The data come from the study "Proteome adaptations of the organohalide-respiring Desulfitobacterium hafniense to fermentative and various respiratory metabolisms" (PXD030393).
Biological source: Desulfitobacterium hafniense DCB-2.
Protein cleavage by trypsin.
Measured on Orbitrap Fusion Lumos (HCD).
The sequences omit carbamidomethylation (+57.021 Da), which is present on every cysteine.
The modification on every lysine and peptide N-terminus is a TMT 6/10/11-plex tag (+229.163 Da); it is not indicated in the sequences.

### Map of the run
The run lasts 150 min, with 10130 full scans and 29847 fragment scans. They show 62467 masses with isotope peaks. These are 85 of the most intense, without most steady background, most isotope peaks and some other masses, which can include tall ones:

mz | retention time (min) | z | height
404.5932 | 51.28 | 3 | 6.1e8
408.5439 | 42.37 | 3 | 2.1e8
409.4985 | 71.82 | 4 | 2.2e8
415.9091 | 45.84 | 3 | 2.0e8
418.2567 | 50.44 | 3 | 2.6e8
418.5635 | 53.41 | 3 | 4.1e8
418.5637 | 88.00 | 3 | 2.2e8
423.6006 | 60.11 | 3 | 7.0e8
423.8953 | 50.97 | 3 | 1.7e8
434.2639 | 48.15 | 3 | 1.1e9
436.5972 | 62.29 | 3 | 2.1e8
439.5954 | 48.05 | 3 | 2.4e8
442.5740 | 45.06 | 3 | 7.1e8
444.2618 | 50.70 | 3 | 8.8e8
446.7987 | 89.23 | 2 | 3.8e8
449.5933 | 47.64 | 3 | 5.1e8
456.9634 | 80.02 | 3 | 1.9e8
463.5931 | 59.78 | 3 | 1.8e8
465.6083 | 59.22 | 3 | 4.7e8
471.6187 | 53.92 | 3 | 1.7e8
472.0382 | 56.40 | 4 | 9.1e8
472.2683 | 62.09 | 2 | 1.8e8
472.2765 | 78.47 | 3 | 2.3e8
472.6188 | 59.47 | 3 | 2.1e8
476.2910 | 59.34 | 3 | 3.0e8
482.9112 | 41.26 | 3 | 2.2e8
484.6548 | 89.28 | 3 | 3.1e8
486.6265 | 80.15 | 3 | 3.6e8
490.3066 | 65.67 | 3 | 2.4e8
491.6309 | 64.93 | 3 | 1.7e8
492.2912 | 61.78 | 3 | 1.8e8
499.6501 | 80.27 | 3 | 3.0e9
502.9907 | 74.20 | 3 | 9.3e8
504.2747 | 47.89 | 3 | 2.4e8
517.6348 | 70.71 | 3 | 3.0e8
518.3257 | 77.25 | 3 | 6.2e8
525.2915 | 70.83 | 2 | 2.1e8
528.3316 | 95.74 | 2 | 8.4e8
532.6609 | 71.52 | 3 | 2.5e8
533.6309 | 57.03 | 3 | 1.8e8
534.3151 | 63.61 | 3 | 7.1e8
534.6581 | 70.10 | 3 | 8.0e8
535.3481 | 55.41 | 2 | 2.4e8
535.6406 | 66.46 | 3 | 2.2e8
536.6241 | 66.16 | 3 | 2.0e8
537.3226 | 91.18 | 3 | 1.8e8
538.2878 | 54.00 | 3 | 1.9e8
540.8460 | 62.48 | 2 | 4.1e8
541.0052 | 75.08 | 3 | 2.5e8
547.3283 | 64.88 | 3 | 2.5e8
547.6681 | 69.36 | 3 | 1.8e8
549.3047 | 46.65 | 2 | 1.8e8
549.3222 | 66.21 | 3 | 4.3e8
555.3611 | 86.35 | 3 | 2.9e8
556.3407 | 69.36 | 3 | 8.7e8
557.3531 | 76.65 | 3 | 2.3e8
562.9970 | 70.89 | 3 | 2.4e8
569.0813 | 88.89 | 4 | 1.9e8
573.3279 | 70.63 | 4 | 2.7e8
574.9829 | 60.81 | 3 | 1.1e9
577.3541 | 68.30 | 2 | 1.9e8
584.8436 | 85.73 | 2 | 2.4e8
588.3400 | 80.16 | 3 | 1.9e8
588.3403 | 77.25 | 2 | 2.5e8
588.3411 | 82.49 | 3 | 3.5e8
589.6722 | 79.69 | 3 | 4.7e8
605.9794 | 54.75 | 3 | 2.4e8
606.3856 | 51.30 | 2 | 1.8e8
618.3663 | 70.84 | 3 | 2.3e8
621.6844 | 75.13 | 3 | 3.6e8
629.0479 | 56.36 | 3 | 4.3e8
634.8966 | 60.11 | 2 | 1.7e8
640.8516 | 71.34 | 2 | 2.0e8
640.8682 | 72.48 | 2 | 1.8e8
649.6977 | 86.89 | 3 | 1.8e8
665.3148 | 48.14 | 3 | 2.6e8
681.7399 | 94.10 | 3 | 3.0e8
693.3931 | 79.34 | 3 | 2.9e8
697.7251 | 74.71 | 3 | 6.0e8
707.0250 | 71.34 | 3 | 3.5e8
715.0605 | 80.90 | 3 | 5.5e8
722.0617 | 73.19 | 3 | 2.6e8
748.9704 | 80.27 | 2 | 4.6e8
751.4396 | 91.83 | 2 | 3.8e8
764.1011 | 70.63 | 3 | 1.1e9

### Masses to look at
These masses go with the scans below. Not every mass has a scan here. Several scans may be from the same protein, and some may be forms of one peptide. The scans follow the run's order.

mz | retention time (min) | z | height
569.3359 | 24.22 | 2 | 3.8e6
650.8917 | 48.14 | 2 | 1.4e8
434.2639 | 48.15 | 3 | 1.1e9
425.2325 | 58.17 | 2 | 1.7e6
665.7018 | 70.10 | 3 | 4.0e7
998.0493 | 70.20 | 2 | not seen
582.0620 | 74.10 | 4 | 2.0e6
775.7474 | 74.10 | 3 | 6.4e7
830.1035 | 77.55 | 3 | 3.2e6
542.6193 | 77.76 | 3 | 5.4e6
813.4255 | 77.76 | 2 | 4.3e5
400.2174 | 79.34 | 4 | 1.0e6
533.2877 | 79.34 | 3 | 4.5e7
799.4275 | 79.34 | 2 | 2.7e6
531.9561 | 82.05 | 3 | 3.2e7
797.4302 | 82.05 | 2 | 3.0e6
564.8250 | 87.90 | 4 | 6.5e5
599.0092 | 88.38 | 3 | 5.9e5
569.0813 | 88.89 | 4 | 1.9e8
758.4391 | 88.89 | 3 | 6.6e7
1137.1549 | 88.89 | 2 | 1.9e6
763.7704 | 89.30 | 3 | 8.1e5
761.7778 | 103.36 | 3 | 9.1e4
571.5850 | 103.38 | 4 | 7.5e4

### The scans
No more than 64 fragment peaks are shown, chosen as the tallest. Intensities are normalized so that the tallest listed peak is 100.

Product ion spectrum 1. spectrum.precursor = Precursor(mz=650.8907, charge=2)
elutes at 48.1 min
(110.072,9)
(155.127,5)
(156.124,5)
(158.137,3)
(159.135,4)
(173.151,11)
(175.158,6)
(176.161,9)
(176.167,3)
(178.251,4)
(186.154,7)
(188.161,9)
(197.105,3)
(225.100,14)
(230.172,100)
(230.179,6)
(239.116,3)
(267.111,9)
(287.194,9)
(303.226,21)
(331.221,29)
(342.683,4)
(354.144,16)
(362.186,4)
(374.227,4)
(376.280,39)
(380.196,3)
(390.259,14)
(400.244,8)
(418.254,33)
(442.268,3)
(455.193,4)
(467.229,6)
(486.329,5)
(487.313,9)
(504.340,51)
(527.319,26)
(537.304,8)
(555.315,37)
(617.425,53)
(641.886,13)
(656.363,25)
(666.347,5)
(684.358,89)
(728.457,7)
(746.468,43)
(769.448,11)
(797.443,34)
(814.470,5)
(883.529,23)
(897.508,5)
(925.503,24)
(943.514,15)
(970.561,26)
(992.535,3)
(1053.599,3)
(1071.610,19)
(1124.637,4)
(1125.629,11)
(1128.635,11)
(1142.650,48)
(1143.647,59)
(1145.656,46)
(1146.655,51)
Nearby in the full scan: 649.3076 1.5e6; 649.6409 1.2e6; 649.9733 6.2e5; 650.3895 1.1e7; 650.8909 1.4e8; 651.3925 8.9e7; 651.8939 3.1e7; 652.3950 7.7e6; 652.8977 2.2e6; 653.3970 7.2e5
Peak assignments: 376.28 -> y1 +K; 504.34 -> y2 +Q; 617.43 -> y3 +I; 746.47 -> y4 +E; 883.53 -> y5 +H; 442.27 -> y5^2; 970.56 -> y6 +S; 331.22 -> b1 +T; 418.25 -> b2 +S; 555.32 -> b3 +H; 684.36 -> b4 +E; 342.68 -> b4^2; 797.44 -> b5 +I; 925.50 -> b6 +Q; 486.33 -> y2-H2O; 487.31 -> y2-NH3; 728.46 -> y4-H2O; 400.24 -> b2-H2O; 537.30 -> b3-H2O; 666.35 -> b4-H2O; 303.23 -> a1; 390.26 -> a2; 527.32 -> a3; 656.36 -> a4; 769.45 -> a5; 897.51 -> a6; 641.89 -> prec-H2O^2; 197.11 -> internal-SH-CO; 225.10 -> internal-SH; 239.12 -> internal-HE-CO; 267.11 -> internal-HE; 354.14 -> internal-SHE; 362.19 -> internal-HEI-H2O; 380.20 -> internal-HEI; 467.23 -> internal-SHEI; 110.07 -> H immonium; 230.17 -> whole tag
Interpretation: TSHEIQK
How sure: 99%
Source protein: Pyruvate:ferredoxin oxidoreductase (Dhaf_0054, B8FY18)

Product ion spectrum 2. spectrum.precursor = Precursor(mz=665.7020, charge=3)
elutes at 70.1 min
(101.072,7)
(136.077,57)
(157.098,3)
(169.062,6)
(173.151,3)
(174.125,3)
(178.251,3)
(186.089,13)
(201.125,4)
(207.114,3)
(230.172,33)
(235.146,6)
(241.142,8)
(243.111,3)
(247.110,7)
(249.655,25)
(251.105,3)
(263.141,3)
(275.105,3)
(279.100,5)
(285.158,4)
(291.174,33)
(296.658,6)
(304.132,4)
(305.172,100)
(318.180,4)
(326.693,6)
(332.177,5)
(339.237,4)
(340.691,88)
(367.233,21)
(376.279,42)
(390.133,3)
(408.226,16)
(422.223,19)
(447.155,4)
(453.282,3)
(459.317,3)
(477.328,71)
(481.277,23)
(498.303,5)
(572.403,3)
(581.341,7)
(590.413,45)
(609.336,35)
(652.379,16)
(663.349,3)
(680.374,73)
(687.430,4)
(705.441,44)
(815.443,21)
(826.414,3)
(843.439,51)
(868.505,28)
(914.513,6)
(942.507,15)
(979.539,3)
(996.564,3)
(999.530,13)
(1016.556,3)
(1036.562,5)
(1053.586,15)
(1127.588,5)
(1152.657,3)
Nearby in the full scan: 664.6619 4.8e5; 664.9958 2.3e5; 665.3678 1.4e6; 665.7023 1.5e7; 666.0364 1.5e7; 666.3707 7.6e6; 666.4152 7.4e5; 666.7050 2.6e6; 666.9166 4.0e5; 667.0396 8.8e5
Peak assignments: 376.28 -> y1 +K; 477.33 -> y2 +T; 590.41 -> y3 +L; 705.44 -> y4 +D; 868.51 -> y5 +Y; 996.56 -> y6 +Q; 1053.59 -> y7 +G; 1152.66 -> y8 +V; 367.23 -> b1 +H; 481.28 -> b2 +N; 241.14 -> b2^2; 609.34 -> b3 +Q; 305.17 -> b3^2; 680.37 -> b4 +A; 340.69 -> b4^2; 843.44 -> b5 +Y; 422.22 -> b5^2; 942.51 -> b6 +V; 999.53 -> b7 +G; 1127.59 -> b8 +Q; 459.32 -> y2-H2O; 572.40 -> y3-H2O; 687.43 -> y4-H2O; 979.54 -> y6-NH3; 1036.56 -> y7-NH3; 296.66 -> b3-NH3^2; 663.35 -> b4-NH3; 332.18 -> b4-NH3^2; 826.41 -> b5-NH3; 339.24 -> a1; 453.28 -> a2; 581.34 -> a3; 652.38 -> a4; 815.44 -> a5; 914.51 -> a6; 157.10 -> internal-VG; 186.09 -> internal-GQ; 235.15 -> internal-YV-CO; 243.11 -> internal-NQ; 251.11 -> internal-YD-CO; 263.14 -> internal-YV; 279.10 -> internal-YD; 285.16 -> internal-VGQ; 101.07 -> Q immonium; 136.08 -> Y immonium; 230.17 -> whole tag
Interpretation: HNQAYVGQYDLTK
How sure: 99%
Source protein: Pyruvate:ferredoxin oxidoreductase (Dhaf_0054, B8FY18)

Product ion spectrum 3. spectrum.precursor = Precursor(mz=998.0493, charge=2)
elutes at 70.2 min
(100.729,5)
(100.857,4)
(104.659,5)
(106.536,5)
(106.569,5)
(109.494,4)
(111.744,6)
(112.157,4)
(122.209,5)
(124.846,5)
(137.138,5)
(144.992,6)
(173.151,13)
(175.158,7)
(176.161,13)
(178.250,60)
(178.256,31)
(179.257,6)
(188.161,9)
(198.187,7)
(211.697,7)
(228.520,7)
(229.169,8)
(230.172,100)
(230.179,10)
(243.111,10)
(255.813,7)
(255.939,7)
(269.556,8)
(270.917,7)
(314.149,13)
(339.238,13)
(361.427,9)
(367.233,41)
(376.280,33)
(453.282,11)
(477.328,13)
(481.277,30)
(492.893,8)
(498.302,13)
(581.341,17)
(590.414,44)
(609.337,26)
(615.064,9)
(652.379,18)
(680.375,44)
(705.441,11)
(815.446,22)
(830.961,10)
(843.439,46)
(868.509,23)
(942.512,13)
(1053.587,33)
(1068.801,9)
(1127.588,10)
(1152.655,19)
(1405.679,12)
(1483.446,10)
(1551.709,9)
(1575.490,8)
The same neutral mass as scan 2, in a different charge state and at about the same time. The peaks in common include that scan's b8, y1, y2, y3, y4, y5, y7 and y8.
Peak assignments: 376.28 -> y1 +K; 477.33 -> y2 +T; 590.41 -> y3 +L; 705.44 -> y4 +D; 868.51 -> y5 +Y; 1053.59 -> y7 +GQ; 1152.66 -> y8 +V; 367.23 -> b1 +H; 481.28 -> b2 +N; 609.34 -> b3 +Q; 680.38 -> b4 +A; 843.44 -> b5 +Y; 942.51 -> b6 +V; 1127.59 -> b8 +GQ; 1405.68 -> b10 +YD; 339.24 -> a1; 453.28 -> a2; 581.34 -> a3; 652.38 -> a4; 815.45 -> a5; 243.11 -> internal-NQ; 314.15 -> internal-NQA; 230.17 -> whole tag
Interpretation: HNQAYVGQYDLTK
How sure: 99%
Source protein: Pyruvate:ferredoxin oxidoreductase (Dhaf_0054, B8FY18)

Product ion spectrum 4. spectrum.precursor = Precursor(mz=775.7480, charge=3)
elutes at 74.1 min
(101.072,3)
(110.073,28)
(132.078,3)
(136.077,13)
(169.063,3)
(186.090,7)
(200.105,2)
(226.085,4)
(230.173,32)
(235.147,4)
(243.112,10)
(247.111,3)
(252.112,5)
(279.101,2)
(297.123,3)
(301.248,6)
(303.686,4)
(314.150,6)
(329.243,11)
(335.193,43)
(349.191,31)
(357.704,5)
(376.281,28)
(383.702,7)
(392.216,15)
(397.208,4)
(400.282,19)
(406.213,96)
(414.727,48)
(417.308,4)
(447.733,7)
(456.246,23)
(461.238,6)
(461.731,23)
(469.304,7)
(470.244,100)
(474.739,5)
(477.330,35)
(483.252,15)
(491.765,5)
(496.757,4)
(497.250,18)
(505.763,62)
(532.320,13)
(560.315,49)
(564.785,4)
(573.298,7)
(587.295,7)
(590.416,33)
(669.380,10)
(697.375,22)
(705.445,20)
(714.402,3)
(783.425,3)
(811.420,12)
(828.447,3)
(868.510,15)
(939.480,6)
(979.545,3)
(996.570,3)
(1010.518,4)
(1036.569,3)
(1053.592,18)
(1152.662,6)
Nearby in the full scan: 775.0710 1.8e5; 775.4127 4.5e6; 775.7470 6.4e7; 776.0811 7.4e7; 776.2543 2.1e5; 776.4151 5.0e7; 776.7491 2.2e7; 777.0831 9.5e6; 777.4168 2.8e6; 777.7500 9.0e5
Against scan 2, the neutral mass is about 330.14 Da heavier. Recurring here: that scan's y1, y2, y3, y4, y5, y6, y7 and y8. Shifted by that mass, divided by the ion's charge: that scan's b1 to 697.38 (b4 here), b2 to 811.42 (b5 here), b2^2 to 406.21 (b5^2 here), b3 to 939.48 (b6 here), b3^2 to 470.24 (b6^2 here).
Peak assignments: 376.28 -> y1 +K; 477.33 -> y2 +T; 590.42 -> y3 +L; 705.45 -> y4 +D; 868.51 -> y5 +Y; 996.57 -> y6 +Q; 1053.59 -> y7 +G; 1152.66 -> y8 +V; 329.24 -> b1 +V; 400.28 -> b2 +A; 560.32 -> b3 +C; 697.38 -> b4 +H; 349.19 -> b4^2; 811.42 -> b5 +N; 406.21 -> b5^2; 939.48 -> b6 +Q; 470.24 -> b6^2; 1010.52 -> b7 +A; 505.76 -> b7^2; 587.30 -> b8^2 +Y; 979.55 -> y6-NH3; 1036.57 -> y7-NH3; 397.21 -> b5-H2O^2; 461.24 -> b6-H2O^2; 461.73 -> b6-NH3^2; 496.76 -> b7-H2O^2; 497.25 -> b7-NH3^2; 301.25 -> a1; 532.32 -> a3; 669.38 -> a4; 783.43 -> a5; 186.09 -> internal-GQ; 200.11 -> internal-QA; 243.11 -> internal-NQ; 252.11 -> internal-HN; 279.10 -> internal-YD; 314.15 -> internal-NQA; 101.07 -> Q immonium; 110.07 -> H immonium; 136.08 -> Y immonium; 230.17 -> whole tag
Interpretation: VACHNQAYVGQYDLTK
How sure: 99%
Source protein: Pyruvate:ferredoxin oxidoreductase (Dhaf_0054, B8FY18)

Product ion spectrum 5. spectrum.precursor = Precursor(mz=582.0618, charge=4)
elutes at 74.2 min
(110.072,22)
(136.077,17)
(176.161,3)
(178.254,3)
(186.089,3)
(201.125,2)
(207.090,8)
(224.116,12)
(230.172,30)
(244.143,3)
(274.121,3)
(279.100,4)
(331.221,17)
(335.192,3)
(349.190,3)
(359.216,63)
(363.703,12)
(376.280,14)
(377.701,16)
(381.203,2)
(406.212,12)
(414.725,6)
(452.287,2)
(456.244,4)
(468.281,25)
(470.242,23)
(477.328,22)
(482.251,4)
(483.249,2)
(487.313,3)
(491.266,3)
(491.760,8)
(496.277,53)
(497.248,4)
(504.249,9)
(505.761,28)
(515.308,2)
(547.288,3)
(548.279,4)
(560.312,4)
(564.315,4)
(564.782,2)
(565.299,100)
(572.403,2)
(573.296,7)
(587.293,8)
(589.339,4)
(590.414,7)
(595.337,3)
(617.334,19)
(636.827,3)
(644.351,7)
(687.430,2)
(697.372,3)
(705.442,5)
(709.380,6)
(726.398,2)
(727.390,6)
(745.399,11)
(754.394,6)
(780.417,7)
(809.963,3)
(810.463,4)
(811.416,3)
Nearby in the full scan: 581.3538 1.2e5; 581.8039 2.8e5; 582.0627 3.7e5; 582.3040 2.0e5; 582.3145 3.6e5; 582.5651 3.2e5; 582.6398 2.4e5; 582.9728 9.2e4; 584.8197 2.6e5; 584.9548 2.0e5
The same neutral mass as scan 4, at another charge and at about the same time. Shared peaks include that scan's b5^2, b6^2, b7^2, b8^2, y1, y2, y3 and y4.
Peak assignments: 376.28 -> y1 +K; 477.33 -> y2 +T; 590.41 -> y3 +L; 705.44 -> y4 +D; 560.31 -> b3 +VAC; 697.37 -> b4 +H; 349.19 -> b4^2; 811.42 -> b5 +N; 406.21 -> b5^2; 470.24 -> b6^2 +Q; 505.76 -> b7^2 +A; 587.29 -> b8^2 +Y; 636.83 -> b9^2 +V; 572.40 -> y3-H2O; 687.43 -> y4-H2O; 497.25 -> b7-NH3^2; 110.07 -> H immonium; 136.08 -> Y immonium; 230.17 -> whole tag
Interpretation: VACHNQAYVGQYDLTK
How sure: 99%
Source protein: Pyruvate:ferredoxin oxidoreductase (Dhaf_0054, B8FY18)

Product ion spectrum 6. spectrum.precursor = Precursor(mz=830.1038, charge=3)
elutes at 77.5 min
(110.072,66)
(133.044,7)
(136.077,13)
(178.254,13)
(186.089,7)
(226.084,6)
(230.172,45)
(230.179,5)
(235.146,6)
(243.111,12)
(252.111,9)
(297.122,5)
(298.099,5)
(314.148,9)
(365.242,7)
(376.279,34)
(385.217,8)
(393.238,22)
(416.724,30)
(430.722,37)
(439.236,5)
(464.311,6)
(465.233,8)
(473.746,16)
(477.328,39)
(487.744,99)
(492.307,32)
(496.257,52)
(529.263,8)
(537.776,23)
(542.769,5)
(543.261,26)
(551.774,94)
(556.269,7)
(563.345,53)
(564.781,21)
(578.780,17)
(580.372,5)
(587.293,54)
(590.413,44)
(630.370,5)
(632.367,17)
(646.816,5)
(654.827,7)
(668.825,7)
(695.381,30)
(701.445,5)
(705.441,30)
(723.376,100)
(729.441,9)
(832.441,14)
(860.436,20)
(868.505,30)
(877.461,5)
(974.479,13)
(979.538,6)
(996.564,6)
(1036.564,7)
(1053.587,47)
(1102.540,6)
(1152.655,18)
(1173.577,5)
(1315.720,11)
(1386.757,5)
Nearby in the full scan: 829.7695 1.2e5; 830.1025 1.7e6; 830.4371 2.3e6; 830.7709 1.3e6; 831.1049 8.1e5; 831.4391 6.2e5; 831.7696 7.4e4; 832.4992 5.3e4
Compared with scan 4, the neutral mass is about 163.07 Da heavier. Recurring here: that scan's y1, y2, y3, y4, y5, y6, y7 and y8. Moved by the same mass, divided by the ion's charge: that scan's b1 to 492.31 (b2 here), b2 to 563.35 (b3 here), b3 to 723.38 (b4 here), b4 to 860.44 (b5 here), b4^2 to 430.72 (b5^2 here).
Peak assignments: 376.28 -> y1 +K; 477.33 -> y2 +T; 590.41 -> y3 +L; 705.44 -> y4 +D; 868.51 -> y5 +Y; 996.56 -> y6 +Q; 1053.59 -> y7 +G; 1152.66 -> y8 +V; 1315.72 -> y9 +Y; 1386.76 -> y10 +A; 393.24 -> b1 +Y; 492.31 -> b2 +V; 563.35 -> b3 +A; 723.38 -> b4 +C; 860.44 -> b5 +H; 430.72 -> b5^2; 974.48 -> b6 +N; 487.74 -> b6^2; 1102.54 -> b7 +Q; 551.77 -> b7^2; 1173.58 -> b8 +A; 587.29 -> b8^2; 668.83 -> b9^2 +Y; 979.54 -> y6-NH3; 1036.56 -> y7-NH3; 542.77 -> b7-H2O^2; 543.26 -> b7-NH3^2; 578.78 -> b8-NH3^2; 365.24 -> a1; 464.31 -> a2; 695.38 -> a4; 832.44 -> a5; 186.09 -> internal-GQ; 243.11 -> internal-NQ; 252.11 -> internal-HN; 298.10 -> internal-CH; 314.15 -> internal-NQA; 110.07 -> H immonium; 133.04 -> C(cam) immonium; 136.08 -> Y immonium; 230.17 -> whole tag
Interpretation: YVACHNQAYVGQYDLTK
How sure: 99%
Source protein: Pyruvate:ferredoxin oxidoreductase (Dhaf_0054, B8FY18)

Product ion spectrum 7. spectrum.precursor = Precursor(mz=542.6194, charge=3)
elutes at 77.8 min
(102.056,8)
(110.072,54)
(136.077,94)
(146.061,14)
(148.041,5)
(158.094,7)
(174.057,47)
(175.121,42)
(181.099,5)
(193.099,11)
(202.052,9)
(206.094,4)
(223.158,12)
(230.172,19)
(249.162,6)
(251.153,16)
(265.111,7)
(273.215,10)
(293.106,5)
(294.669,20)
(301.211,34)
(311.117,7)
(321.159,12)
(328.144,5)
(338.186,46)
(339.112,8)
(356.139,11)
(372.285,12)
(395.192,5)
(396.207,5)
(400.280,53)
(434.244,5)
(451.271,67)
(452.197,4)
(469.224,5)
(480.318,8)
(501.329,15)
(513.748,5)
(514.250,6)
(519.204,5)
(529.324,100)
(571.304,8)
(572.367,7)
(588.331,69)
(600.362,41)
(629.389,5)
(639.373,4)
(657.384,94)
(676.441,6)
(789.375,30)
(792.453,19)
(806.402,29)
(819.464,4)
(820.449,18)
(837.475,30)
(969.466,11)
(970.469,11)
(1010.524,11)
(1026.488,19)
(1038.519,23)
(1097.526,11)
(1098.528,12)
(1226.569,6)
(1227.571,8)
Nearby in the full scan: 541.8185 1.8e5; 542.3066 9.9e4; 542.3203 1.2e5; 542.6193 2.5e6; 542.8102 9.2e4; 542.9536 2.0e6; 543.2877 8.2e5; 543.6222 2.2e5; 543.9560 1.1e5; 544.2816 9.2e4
Peak assignments: 175.12 -> y1 +R; 338.19 -> y2 +Y; 451.27 -> y3 +L; 588.33 -> y4 +H; 294.67 -> y4^2; 806.40 -> y5 +W[Dioxidation]; 969.47 -> y6 +Y; 1026.49 -> y7 +G; 513.75 -> y7^2; 1097.53 -> y8 +A; 1226.57 -> y9 +E; 301.21 -> b1 +A; 400.28 -> b2 +V; 529.32 -> b3 +E; 600.36 -> b4 +A; 657.38 -> b5 +G; 820.45 -> b6 +Y; 1038.52 -> b7 +W[Dioxidation]; 158.09 -> y1-NH3; 321.16 -> y2-NH3; 434.24 -> y3-NH3; 571.30 -> y4-NH3; 789.38 -> y5-NH3; 395.19 -> y5-NH3^2; 639.37 -> b5-H2O; 273.22 -> a1; 372.29 -> a2; 501.33 -> a3; 572.37 -> a4; 629.39 -> a5; 792.45 -> a6; 1010.52 -> a7; 223.16 -> internal-HL-CO; 251.15 -> internal-HL; 328.14 -> internal-W[Dioxidation]H-CO; 356.14 -> internal-W[Dioxidation]H; 469.22 -> internal-W[Dioxidation]HL; 519.20 -> internal-YW[Dioxidation]H; 102.06 -> E immonium; 110.07 -> H immonium; 136.08 -> Y immonium; 230.17 -> whole tag; 514.25 -> y7^2+i; 970.47 -> y6+i; 1098.53 -> y8+i; 1227.57 -> y9+i
Interpretation: AVEAGYW[Dioxidation]HLYR
How sure: 90%
Source protein: Pyruvate:ferredoxin oxidoreductase (Dhaf_0054, B8FY18)

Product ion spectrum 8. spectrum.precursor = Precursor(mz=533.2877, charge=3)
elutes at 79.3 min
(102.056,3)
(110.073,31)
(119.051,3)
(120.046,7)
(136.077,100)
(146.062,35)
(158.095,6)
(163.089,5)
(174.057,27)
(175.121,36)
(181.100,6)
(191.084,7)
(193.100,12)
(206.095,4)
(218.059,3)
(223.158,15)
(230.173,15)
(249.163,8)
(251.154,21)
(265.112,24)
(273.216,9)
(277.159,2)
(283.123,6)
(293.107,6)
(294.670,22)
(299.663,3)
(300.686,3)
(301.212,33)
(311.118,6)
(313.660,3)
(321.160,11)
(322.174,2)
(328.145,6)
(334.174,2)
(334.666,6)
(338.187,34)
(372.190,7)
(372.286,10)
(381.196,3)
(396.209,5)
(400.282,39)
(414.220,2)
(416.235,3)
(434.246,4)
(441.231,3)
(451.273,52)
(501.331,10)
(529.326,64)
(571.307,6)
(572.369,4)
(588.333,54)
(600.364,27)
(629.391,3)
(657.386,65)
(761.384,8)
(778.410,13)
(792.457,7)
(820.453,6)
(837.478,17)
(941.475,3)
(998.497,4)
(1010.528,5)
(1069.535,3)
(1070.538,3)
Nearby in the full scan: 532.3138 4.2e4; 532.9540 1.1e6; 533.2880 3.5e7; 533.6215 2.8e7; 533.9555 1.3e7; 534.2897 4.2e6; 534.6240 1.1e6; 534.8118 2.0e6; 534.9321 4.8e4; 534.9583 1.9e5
Against scan 7, the neutral mass is about 28.00 Da lighter. Recurring here: that scan's b4, b5, b6, y1, y2, y3, y4 and y4^2. Moved by the same mass: scan 7's b7 to 1010.53, y5 to 778.41, y6 to 941.48, y7 to 998.50, y8 to 1069.54.
Peak assignments: 175.12 -> y1 +R; 338.19 -> y2 +Y; 451.27 -> y3 +L; 588.33 -> y4 +H; 294.67 -> y4^2; 778.41 -> y5 +W[Trp->Kynurenin]; 941.48 -> y6 +Y; 998.50 -> y7 +G; 1069.54 -> y8 +A; 301.21 -> b1 +A; 400.28 -> b2 +V; 529.33 -> b3 +E; 600.36 -> b4 +A; 657.39 -> b5 +G; 820.45 -> b6 +Y; 1010.53 -> b7 +W[Trp->Kynurenin]; 158.10 -> y1-NH3; 321.16 -> y2-NH3; 434.25 -> y3-NH3; 571.31 -> y4-NH3; 761.38 -> y5-NH3; 381.20 -> y5-NH3^2; 273.22 -> a1; 372.29 -> a2; 501.33 -> a3; 572.37 -> a4; 629.39 -> a5; 792.46 -> a6; 223.16 -> internal-HL-CO; 249.16 -> internal-LY-CO; 251.15 -> internal-HL; 277.16 -> internal-LY; 328.15 -> internal-W[Trp->Kynurenin]H; 414.22 -> internal-HLY; 441.23 -> internal-W[Trp->Kynurenin]HL; 102.06 -> E immonium; 110.07 -> H immonium; 136.08 -> Y immonium; 230.17 -> whole tag; 1070.54 -> y8+i
Interpretation: AVEAGYW[Trp->Kynurenin]HLYR
How sure: 90%
Source protein: Pyruvate:ferredoxin oxidoreductase (Dhaf_0054, B8FY18)

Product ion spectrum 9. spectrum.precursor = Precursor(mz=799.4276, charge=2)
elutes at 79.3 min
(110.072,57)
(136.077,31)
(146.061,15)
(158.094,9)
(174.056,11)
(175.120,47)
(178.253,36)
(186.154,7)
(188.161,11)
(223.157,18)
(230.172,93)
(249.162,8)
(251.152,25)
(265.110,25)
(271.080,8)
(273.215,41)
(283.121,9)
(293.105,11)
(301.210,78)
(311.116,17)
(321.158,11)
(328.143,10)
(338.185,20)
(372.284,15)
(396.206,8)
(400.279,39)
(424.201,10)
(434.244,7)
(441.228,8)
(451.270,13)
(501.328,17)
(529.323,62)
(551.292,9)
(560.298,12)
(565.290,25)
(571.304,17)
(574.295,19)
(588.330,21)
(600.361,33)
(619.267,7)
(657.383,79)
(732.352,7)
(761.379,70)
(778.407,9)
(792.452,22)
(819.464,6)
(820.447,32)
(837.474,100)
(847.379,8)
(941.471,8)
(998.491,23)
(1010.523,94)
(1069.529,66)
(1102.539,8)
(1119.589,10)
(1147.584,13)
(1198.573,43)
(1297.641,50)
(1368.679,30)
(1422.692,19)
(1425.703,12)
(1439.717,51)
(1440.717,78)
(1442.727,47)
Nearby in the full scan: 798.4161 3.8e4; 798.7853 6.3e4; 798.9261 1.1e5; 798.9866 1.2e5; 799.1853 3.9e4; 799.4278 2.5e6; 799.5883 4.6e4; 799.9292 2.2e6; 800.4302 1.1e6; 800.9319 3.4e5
Same neutral mass as scan 8, in a different charge state and at about the same time. The peaks in common include scan 8's y1, y2, y3, y4, y5, y6, y7 and y8.
Peak assignments: 175.12 -> y1 +R; 338.19 -> y2 +Y; 451.27 -> y3 +L; 588.33 -> y4 +H; 778.41 -> y5 +W[Trp->Kynurenin]; 941.47 -> y6 +Y; 998.49 -> y7 +G; 1069.53 -> y8 +A; 1198.57 -> y9 +E; 1297.64 -> y10 +V; 301.21 -> b1 +A; 400.28 -> b2 +V; 529.32 -> b3 +E; 600.36 -> b4 +A; 657.38 -> b5 +G; 820.45 -> b6 +Y; 1010.52 -> b7 +W[Trp->Kynurenin]; 1147.58 -> b8 +H; 574.30 -> b8^2; 158.09 -> y1-NH3; 321.16 -> y2-NH3; 434.24 -> y3-NH3; 571.30 -> y4-NH3; 761.38 -> y5-NH3; 565.29 -> b8-H2O^2; 273.22 -> a1; 372.28 -> a2; 501.33 -> a3; 792.45 -> a6; 1119.59 -> a8; 223.16 -> internal-HL-CO; 251.15 -> internal-HL; 328.14 -> internal-W[Trp->Kynurenin]H; 441.23 -> internal-W[Trp->Kynurenin]HL; 110.07 -> H immonium; 136.08 -> Y immonium; 230.17 -> whole tag
Interpretation: AVEAGYW[Trp->Kynurenin]HLYR
How sure: 90%
Source protein: Pyruvate:ferredoxin oxidoreductase (Dhaf_0054, B8FY18)

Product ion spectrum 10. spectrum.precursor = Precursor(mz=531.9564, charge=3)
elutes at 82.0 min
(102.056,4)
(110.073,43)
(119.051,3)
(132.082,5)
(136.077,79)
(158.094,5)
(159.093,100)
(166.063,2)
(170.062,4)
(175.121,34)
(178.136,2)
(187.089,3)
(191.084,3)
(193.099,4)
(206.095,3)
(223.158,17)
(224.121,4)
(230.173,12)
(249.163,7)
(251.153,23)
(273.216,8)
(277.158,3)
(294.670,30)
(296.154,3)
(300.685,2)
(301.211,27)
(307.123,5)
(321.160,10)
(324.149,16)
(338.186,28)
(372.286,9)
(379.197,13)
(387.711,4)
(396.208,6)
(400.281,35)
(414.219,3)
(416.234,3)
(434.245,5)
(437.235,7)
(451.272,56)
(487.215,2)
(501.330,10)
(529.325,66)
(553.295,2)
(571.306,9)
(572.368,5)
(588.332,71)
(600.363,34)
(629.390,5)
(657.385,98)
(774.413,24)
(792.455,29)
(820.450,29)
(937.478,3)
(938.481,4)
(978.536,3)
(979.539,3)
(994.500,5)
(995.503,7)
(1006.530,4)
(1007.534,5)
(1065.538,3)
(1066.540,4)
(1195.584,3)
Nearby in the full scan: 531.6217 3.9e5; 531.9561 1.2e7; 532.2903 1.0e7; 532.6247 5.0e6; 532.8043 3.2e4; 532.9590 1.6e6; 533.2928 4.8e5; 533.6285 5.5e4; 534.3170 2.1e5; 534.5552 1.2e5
Compared with scan 9, the neutral mass is about 3.99 Da lighter. The peaks in common include that scan's b3, b4, b5, b6, y1, y2, y3 and y4. Moved by the same mass: scan 9's b7 to 1006.53, y5 to 774.41, y6 to 937.48, y7 to 994.50, y8 to 1065.54.
Peak assignments: 175.12 -> y1 +R; 338.19 -> y2 +Y; 451.27 -> y3 +L; 588.33 -> y4 +H; 294.67 -> y4^2; 774.41 -> y5 +W; 387.71 -> y5^2; 937.48 -> y6 +Y; 994.50 -> y7 +G; 1065.54 -> y8 +A; 301.21 -> b1 +A; 400.28 -> b2 +V; 529.33 -> b3 +E; 600.36 -> b4 +A; 657.39 -> b5 +G; 820.45 -> b6 +Y; 1006.53 -> b7 +W; 158.09 -> y1-NH3; 321.16 -> y2-NH3; 434.25 -> y3-NH3; 571.31 -> y4-NH3; 379.20 -> y5-NH3^2; 273.22 -> a1; 372.29 -> a2; 501.33 -> a3; 572.37 -> a4; 629.39 -> a5; 792.46 -> a6; 978.54 -> a7; 223.16 -> internal-HL-CO; 249.16 -> internal-LY-CO; 251.15 -> internal-HL; 277.16 -> internal-LY; 296.15 -> internal-WH-CO; 324.15 -> internal-WH; 414.22 -> internal-HLY; 437.24 -> internal-WHL; 487.22 -> internal-YWH; 102.06 -> E immonium; 110.07 -> H immonium; 136.08 -> Y immonium; 159.09 -> W immonium; 230.17 -> whole tag; 938.48 -> y6+i; 979.54 -> a7+i; 1007.53 -> b7+i
Interpretation: AVEAGYWHLYR
How sure: 99%
Source protein: Pyruvate:ferredoxin oxidoreductase (Dhaf_0054, B8FY18)

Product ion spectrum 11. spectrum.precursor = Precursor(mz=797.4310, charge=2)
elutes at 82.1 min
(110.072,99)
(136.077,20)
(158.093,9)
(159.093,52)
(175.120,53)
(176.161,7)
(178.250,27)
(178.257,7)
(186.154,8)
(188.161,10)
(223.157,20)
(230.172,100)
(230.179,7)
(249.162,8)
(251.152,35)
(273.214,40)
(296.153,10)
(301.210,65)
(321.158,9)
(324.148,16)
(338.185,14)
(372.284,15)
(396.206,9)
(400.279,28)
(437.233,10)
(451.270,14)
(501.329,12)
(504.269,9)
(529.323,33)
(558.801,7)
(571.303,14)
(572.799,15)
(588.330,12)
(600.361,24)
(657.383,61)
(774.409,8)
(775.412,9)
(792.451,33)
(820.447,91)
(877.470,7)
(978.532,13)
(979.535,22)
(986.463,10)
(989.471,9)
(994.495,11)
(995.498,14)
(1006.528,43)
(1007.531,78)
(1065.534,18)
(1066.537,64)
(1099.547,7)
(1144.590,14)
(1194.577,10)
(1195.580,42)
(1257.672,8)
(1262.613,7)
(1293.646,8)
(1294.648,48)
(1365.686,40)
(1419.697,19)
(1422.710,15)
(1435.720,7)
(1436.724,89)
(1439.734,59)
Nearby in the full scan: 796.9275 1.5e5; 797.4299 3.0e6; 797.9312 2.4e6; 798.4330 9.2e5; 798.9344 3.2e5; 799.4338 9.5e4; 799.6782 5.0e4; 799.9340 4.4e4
The same neutral mass as scan 10, at another charge and at about the same time. Recurring here: that scan's b7, y1, y2, y3, y4, y5, y7 and y8.
Peak assignments: 175.12 -> y1 +R; 338.19 -> y2 +Y; 451.27 -> y3 +L; 588.33 -> y4 +H; 774.41 -> y5 +W; 994.50 -> y7 +GY; 1065.53 -> y8 +A; 1194.58 -> y9 +E; 1293.65 -> y10 +V; 301.21 -> b1 +A; 400.28 -> b2 +V; 529.32 -> b3 +E; 600.36 -> b4 +A; 657.38 -> b5 +G; 820.45 -> b6 +Y; 1006.53 -> b7 +W; 158.09 -> y1-NH3; 321.16 -> y2-NH3; 571.30 -> y4-NH3; 273.21 -> a1; 372.28 -> a2; 501.33 -> a3; 792.45 -> a6; 978.53 -> a7; 223.16 -> internal-HL-CO; 251.15 -> internal-HL; 296.15 -> internal-WH-CO; 324.15 -> internal-WH; 437.23 -> internal-WHL; 110.07 -> H immonium; 136.08 -> Y immonium; 159.09 -> W immonium; 230.17 -> whole tag
Interpretation: AVEAGYWHLYR
How sure: 99%
Source protein: Pyruvate:ferredoxin oxidoreductase (Dhaf_0054, B8FY18)

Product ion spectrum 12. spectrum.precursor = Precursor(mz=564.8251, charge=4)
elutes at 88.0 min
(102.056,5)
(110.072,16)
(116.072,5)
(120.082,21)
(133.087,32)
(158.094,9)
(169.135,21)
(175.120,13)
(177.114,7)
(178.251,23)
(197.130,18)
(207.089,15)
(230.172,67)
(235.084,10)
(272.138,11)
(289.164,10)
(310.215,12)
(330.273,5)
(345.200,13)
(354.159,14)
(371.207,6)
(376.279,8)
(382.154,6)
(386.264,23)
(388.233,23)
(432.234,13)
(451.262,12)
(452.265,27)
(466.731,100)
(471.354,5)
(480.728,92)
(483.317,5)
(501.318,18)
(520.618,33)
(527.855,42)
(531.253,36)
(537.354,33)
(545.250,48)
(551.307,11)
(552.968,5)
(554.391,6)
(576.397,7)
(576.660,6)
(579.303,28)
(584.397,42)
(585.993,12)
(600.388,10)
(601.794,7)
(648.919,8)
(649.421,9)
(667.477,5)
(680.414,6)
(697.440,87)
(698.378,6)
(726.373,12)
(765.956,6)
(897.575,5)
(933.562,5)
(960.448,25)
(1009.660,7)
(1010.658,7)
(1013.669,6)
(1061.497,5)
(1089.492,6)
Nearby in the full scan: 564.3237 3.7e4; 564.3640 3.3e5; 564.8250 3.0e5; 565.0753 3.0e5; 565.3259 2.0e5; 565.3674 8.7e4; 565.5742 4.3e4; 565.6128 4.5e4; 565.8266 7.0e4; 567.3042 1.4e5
Peak assignments: 175.12 -> y1 +R; 289.16 -> y3 +GG; 388.23 -> y4 +V; 501.32 -> y5 +I; 600.39 -> y6 +V; 697.44 -> y7 +P; 527.86 -> y8^2 +K; 584.40 -> y9^2 +I; 648.92 -> y10^2 +E; 765.96 -> y12^2 +N[Ammonia-loss]H; 345.20 -> b1 +D; 432.23 -> b2 +S; 579.30 -> b3 +F; 726.37 -> b4 +F; 960.45 -> b6 +N[Ammonia-loss]H; 480.73 -> b6^2; 1089.49 -> b7 +E; 545.25 -> b7^2; 601.79 -> b8^2 +I; 520.62 -> b9^3 +K; 552.97 -> b10^3 +P; 585.99 -> b11^3 +V; 158.09 -> y1-NH3; 272.14 -> y3-NH3; 371.21 -> y4-NH3; 680.41 -> y7-NH3; 551.31 -> a3; 698.38 -> a4; 1061.50 -> a7; 169.14 -> internal-PV-CO; 197.13 -> internal-PV; 207.09 -> internal-N[Ammonia-loss]H-CO; 235.08 -> internal-N[Ammonia-loss]H; 310.22 -> internal-PVI; 382.15 -> internal-FN[Ammonia-loss]H; 471.35 -> internal-IK; 554.39 -> internal-KPV; 667.48 -> internal-IKPV; 102.06 -> E immonium; 110.07 -> H immonium; 120.08 -> F immonium; 230.17 -> whole tag; 649.42 -> y10^2+i
Interpretation: DSFFN[Ammonia-loss]HEIKPVIVGGR
How sure: 75%
Source protein: Pyruvate:ferredoxin oxidoreductase (Dhaf_0054, B8FY18), if the peptide is right

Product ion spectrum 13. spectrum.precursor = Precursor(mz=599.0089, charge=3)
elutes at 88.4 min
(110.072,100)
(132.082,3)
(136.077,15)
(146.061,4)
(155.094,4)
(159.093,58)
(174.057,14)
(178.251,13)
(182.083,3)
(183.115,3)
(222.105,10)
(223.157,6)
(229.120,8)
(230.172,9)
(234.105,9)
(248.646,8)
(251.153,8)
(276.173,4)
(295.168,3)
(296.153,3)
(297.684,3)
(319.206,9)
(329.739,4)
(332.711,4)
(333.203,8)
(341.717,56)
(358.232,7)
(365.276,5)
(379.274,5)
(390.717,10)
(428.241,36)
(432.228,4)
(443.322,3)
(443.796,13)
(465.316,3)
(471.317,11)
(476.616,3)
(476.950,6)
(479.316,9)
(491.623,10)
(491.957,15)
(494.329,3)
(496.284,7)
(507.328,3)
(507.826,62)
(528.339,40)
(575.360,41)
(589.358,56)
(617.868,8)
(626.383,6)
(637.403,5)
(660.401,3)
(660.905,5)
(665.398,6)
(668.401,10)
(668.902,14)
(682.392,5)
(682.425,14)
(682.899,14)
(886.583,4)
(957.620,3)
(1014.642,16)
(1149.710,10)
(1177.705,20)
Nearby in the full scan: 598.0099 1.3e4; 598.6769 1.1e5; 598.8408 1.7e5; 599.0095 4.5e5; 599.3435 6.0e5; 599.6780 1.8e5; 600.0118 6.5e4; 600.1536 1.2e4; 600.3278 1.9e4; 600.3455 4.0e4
Peak assignments: 182.08 -> y1 +Y; 295.17 -> y2 +L; 432.23 -> y3 +H; 329.74 -> b2^2 +KA; 379.27 -> b3^2 +V; 886.58 -> b4 +E; 443.80 -> b4^2; 957.62 -> b5 +A; 479.32 -> b5^2; 1014.64 -> b6 +G; 507.83 -> b6^2; 1177.71 -> b7 +Y; 589.36 -> b7^2; 682.39 -> b8^2 +W; 1149.71 -> a7; 223.16 -> internal-HL-CO; 229.12 -> internal-VE; 251.15 -> internal-HL; 110.07 -> H immonium; 136.08 -> Y immonium; 159.09 -> W immonium; 230.17 -> whole tag
Interpretation: KAVEAGYWHLY
How sure: 99%
Source protein: Pyruvate:ferredoxin oxidoreductase (Dhaf_0054, B8FY18)

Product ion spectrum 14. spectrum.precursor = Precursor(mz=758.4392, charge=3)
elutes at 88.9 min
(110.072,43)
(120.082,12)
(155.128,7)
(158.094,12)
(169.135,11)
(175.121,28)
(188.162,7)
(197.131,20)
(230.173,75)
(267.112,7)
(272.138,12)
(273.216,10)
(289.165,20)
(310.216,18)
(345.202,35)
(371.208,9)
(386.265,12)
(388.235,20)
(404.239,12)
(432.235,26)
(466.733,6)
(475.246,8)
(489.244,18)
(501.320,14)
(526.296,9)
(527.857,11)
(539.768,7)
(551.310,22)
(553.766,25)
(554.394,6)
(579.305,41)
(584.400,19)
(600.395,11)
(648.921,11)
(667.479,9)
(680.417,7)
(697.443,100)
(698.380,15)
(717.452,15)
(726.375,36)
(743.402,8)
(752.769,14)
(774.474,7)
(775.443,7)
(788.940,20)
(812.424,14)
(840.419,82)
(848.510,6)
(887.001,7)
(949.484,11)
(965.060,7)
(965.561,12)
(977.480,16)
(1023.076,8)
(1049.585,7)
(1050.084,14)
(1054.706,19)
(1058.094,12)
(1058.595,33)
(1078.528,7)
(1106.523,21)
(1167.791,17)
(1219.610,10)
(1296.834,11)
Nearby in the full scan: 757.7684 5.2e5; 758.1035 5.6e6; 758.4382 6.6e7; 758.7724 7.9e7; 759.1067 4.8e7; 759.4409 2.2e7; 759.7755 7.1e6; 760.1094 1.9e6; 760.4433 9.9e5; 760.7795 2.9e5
Peak assignments: 175.12 -> y1 +R; 289.17 -> y3 +GG; 388.24 -> y4 +V; 501.32 -> y5 +I; 600.40 -> y6 +V; 697.44 -> y7 +P; 1054.71 -> y8 +K; 527.86 -> y8^2; 1167.79 -> y9 +I; 584.40 -> y9^2; 1296.83 -> y10 +E; 648.92 -> y10^2; 717.45 -> y11^2 +H; 774.47 -> y12^2 +N; 965.06 -> y15^2 +SFF; 345.20 -> b1 +D; 432.24 -> b2 +S; 579.31 -> b3 +F; 726.38 -> b4 +F; 840.42 -> b5 +N; 977.48 -> b6 +H; 489.24 -> b6^2; 1106.52 -> b7 +E; 553.77 -> b7^2; 1219.61 -> b8 +I; 788.94 -> b9^2 +K; 887.00 -> b11^2 +PV; 158.09 -> y1-NH3; 272.14 -> y3-NH3; 371.21 -> y4-NH3; 680.42 -> y7-NH3; 404.24 -> a2; 551.31 -> a3; 698.38 -> a4; 812.42 -> a5; 949.48 -> a6; 1078.53 -> a7; 752.77 -> prec-NH3^3; 169.14 -> internal-PV-CO; 197.13 -> internal-PV; 267.11 -> internal-HE; 310.22 -> internal-PVI; 554.39 -> internal-KPV; 667.48 -> internal-IKPV; 110.07 -> H immonium; 120.08 -> F immonium; 230.17 -> whole tag; 965.56 -> y15^2+i
Interpretation: DSFFNHEIKPVIVGGR
How sure: 99%
Source protein: Pyruvate:ferredoxin oxidoreductase (Dhaf_0054, B8FY18)

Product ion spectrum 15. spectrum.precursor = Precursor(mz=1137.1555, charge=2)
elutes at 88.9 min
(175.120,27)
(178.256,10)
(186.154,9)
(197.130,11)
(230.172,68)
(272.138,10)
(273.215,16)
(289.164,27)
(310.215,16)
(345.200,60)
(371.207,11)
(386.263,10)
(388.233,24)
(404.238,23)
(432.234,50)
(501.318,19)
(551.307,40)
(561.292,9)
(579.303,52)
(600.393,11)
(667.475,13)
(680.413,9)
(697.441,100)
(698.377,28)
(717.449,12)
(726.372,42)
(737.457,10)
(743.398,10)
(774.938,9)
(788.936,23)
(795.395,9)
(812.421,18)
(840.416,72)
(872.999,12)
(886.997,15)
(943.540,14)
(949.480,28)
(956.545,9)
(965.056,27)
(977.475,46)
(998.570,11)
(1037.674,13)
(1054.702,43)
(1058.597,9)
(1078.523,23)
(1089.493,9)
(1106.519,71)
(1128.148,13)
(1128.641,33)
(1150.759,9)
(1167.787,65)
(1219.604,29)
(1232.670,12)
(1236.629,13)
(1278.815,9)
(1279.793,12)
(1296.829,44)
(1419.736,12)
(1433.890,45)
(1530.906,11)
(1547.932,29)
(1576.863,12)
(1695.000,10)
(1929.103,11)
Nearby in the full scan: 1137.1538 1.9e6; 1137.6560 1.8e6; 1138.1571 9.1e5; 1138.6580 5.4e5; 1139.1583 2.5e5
The same neutral mass as scan 14, at another charge and at about the same time. The peaks in common include that scan's y5, y6, y7, y8, y9, y10, y11^2 and y15^2.
Peak assignments: 175.12 -> y1 +R; 289.16 -> y3 +GG; 388.23 -> y4 +V; 501.32 -> y5 +I; 600.39 -> y6 +V; 697.44 -> y7 +P; 1054.70 -> y8 +K; 1167.79 -> y9 +I; 1296.83 -> y10 +E; 1433.89 -> y11 +H; 717.45 -> y11^2; 1547.93 -> y12 +N; 1695.00 -> y13 +F; 1929.10 -> y15 +SF; 965.06 -> y15^2; 345.20 -> b1 +D; 432.23 -> b2 +S; 579.30 -> b3 +F; 726.37 -> b4 +F; 840.42 -> b5 +N; 977.48 -> b6 +H; 1106.52 -> b7 +E; 1219.60 -> b8 +I; 1576.86 -> b9 +K; 788.94 -> b9^2; 887.00 -> b11^2 +PV; 943.54 -> b12^2 +I; 272.14 -> y3-NH3; 371.21 -> y4-NH3; 680.41 -> y7-NH3; 1037.67 -> y8-NH3; 1150.76 -> y9-NH3; 1278.82 -> y10-H2O; 1279.79 -> y10-NH3; 1530.91 -> y12-NH3; 956.55 -> y15-NH3^2; 561.29 -> b3-H2O; 1089.49 -> b7-NH3; 404.24 -> a2; 551.31 -> a3; 698.38 -> a4; 812.42 -> a5; 949.48 -> a6; 1078.52 -> a7; 1128.15 -> prec-H2O^2; 1128.64 -> prec-NH3^2; 197.13 -> internal-PV; 310.22 -> internal-PVI; 667.48 -> internal-IKPV; 737.46 -> internal-HEIK; 230.17 -> whole tag
Interpretation: DSFFNHEIKPVIVGGR
How sure: 99%
Source protein: Pyruvate:ferredoxin oxidoreductase (Dhaf_0054, B8FY18)

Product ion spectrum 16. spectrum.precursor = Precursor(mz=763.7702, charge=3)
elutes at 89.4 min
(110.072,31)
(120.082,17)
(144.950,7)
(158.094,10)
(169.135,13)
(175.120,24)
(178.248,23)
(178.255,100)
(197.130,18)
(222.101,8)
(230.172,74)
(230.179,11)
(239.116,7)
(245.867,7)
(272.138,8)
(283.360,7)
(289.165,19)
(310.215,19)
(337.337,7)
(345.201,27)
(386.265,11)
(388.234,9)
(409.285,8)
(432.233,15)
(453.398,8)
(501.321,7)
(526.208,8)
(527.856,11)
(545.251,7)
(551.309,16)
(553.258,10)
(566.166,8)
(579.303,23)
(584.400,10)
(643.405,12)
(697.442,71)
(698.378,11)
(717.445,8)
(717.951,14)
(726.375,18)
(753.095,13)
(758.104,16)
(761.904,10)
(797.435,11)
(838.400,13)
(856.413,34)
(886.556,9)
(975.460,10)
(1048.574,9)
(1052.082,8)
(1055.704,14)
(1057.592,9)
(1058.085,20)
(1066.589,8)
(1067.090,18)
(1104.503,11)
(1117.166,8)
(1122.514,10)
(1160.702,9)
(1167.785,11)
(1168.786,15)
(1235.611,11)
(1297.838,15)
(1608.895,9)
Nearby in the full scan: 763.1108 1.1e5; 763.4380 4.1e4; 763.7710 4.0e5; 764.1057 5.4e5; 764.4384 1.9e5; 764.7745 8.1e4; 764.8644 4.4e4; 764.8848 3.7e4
Peak assignments: none made
Interpretation: unknown

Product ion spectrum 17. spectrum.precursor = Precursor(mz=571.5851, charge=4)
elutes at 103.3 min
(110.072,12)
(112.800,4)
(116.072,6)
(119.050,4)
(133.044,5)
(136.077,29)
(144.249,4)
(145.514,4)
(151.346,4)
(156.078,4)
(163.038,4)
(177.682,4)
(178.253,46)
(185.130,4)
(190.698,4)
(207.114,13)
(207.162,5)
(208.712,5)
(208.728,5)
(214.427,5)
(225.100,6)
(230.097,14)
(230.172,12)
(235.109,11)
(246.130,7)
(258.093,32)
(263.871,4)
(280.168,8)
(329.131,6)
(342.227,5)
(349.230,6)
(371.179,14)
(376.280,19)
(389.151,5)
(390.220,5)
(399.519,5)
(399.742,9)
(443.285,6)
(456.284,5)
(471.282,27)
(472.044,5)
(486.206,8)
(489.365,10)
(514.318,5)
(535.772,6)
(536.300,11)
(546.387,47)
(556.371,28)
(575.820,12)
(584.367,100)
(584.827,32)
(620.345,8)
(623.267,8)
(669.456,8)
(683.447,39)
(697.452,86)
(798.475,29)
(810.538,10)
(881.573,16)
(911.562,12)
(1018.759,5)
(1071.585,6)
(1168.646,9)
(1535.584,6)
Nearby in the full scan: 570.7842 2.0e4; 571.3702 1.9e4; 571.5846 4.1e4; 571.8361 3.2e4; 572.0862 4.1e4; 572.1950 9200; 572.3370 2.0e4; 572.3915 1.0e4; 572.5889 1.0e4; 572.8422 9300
Peak assignments: 376.28 -> y1 +K; 489.37 -> y2 +L; 546.39 -> y3 +G; 683.45 -> y4 +H; 342.23 -> y4^2; 798.48 -> y5 +N[Deamidated]; 399.74 -> y5^2; 911.56 -> y6 +I; 456.28 -> y6^2; 1071.59 -> y7 +C; 536.30 -> y7^2; 1168.65 -> y8 +P; 584.83 -> y8^2; 390.22 -> y8^3; 620.35 -> y9^2 +A; 471.28 -> b3 +GPS; 584.37 -> b4 +I; 697.45 -> b5 +I; 810.54 -> b6 +I; 881.57 -> b7 +A; 443.29 -> a3; 556.37 -> a4; 669.46 -> a5; 185.13 -> internal-IA; 207.11 -> internal-AY-CO; 230.10 -> internal-PC-CO; 235.11 -> internal-AY; 258.09 -> internal-PC; 329.13 -> internal-APC; 371.18 -> internal-PCI; 389.15 -> internal-CIN[Deamidated]; 486.21 -> internal-PCIN[Deamidated]; 623.27 -> internal-PCIN[Deamidated]H; 110.07 -> H immonium; 133.04 -> C(cam) immonium; 136.08 -> Y immonium; 230.17 -> whole tag
Interpretation: GPSIIIAYAPCIN[Deamidated]HGLK
How sure: 99%
Source protein: Pyruvate:ferredoxin oxidoreductase (Dhaf_0054, B8FY18)

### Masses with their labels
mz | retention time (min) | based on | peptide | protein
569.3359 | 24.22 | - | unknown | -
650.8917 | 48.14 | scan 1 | TSHEIQK | Pyruvate:ferredoxin oxidoreductase (B8FY18)
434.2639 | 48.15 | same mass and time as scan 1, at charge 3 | TSHEIQK | Pyruvate:ferredoxin oxidoreductase (B8FY18)
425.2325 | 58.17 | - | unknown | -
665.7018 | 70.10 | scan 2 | HNQAYVGQYDLTK | Pyruvate:ferredoxin oxidoreductase (B8FY18)
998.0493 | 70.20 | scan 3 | HNQAYVGQYDLTK | Pyruvate:ferredoxin oxidoreductase (B8FY18)
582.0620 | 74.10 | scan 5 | VACHNQAYVGQYDLTK | Pyruvate:ferredoxin oxidoreductase (B8FY18)
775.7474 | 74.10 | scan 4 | VACHNQAYVGQYDLTK | Pyruvate:ferredoxin oxidoreductase (B8FY18)
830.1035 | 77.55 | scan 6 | YVACHNQAYVGQYDLTK | Pyruvate:ferredoxin oxidoreductase (B8FY18)
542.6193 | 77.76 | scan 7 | AVEAGYW[Dioxidation]HLYR | Pyruvate:ferredoxin oxidoreductase (B8FY18)
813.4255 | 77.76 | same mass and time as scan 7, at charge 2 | AVEAGYW[Dioxidation]HLYR | Pyruvate:ferredoxin oxidoreductase (B8FY18)
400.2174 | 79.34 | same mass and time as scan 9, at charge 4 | AVEAGYW[Trp->Kynurenin]HLYR | Pyruvate:ferredoxin oxidoreductase (B8FY18)
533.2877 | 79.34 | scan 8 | AVEAGYW[Trp->Kynurenin]HLYR | Pyruvate:ferredoxin oxidoreductase (B8FY18)
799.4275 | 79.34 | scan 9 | AVEAGYW[Trp->Kynurenin]HLYR | Pyruvate:ferredoxin oxidoreductase (B8FY18)
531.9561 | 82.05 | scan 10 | AVEAGYWHLYR | Pyruvate:ferredoxin oxidoreductase (B8FY18)
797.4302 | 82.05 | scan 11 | AVEAGYWHLYR | Pyruvate:ferredoxin oxidoreductase (B8FY18)
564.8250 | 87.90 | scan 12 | DSFFN[Ammonia-loss]HEIKPVIVGGR (uncertain) | Pyruvate:ferredoxin oxidoreductase (B8FY18), if the peptide is right
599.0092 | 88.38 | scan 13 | KAVEAGYWHLY | Pyruvate:ferredoxin oxidoreductase (B8FY18)
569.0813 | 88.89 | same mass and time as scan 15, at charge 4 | DSFFNHEIKPVIVGGR | Pyruvate:ferredoxin oxidoreductase (B8FY18)
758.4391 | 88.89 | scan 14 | DSFFNHEIKPVIVGGR | Pyruvate:ferredoxin oxidoreductase (B8FY18)
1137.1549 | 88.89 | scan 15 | DSFFNHEIKPVIVGGR | Pyruvate:ferredoxin oxidoreductase (B8FY18)
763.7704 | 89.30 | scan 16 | unknown | -
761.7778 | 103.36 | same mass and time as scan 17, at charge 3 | GPSIIIAYAPCIN[Deamidated]HGLK | Pyruvate:ferredoxin oxidoreductase (B8FY18)
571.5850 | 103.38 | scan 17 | GPSIIIAYAPCIN[Deamidated]HGLK | Pyruvate:ferredoxin oxidoreductase (B8FY18)

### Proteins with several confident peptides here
- Scans 1, 2, 3, 4, 5, 6, 7, 8, 9, 10, 11, 13, 14, 15 and 17: 8 peptides of Pyruvate:ferredoxin oxidoreductase (Dhaf_0054, B8FY18). These scans cover residues 175-181, 345-360, 484-500, 1065-1081 and 1093-1104 of its 1176 residues. Scan 12 may belong here too.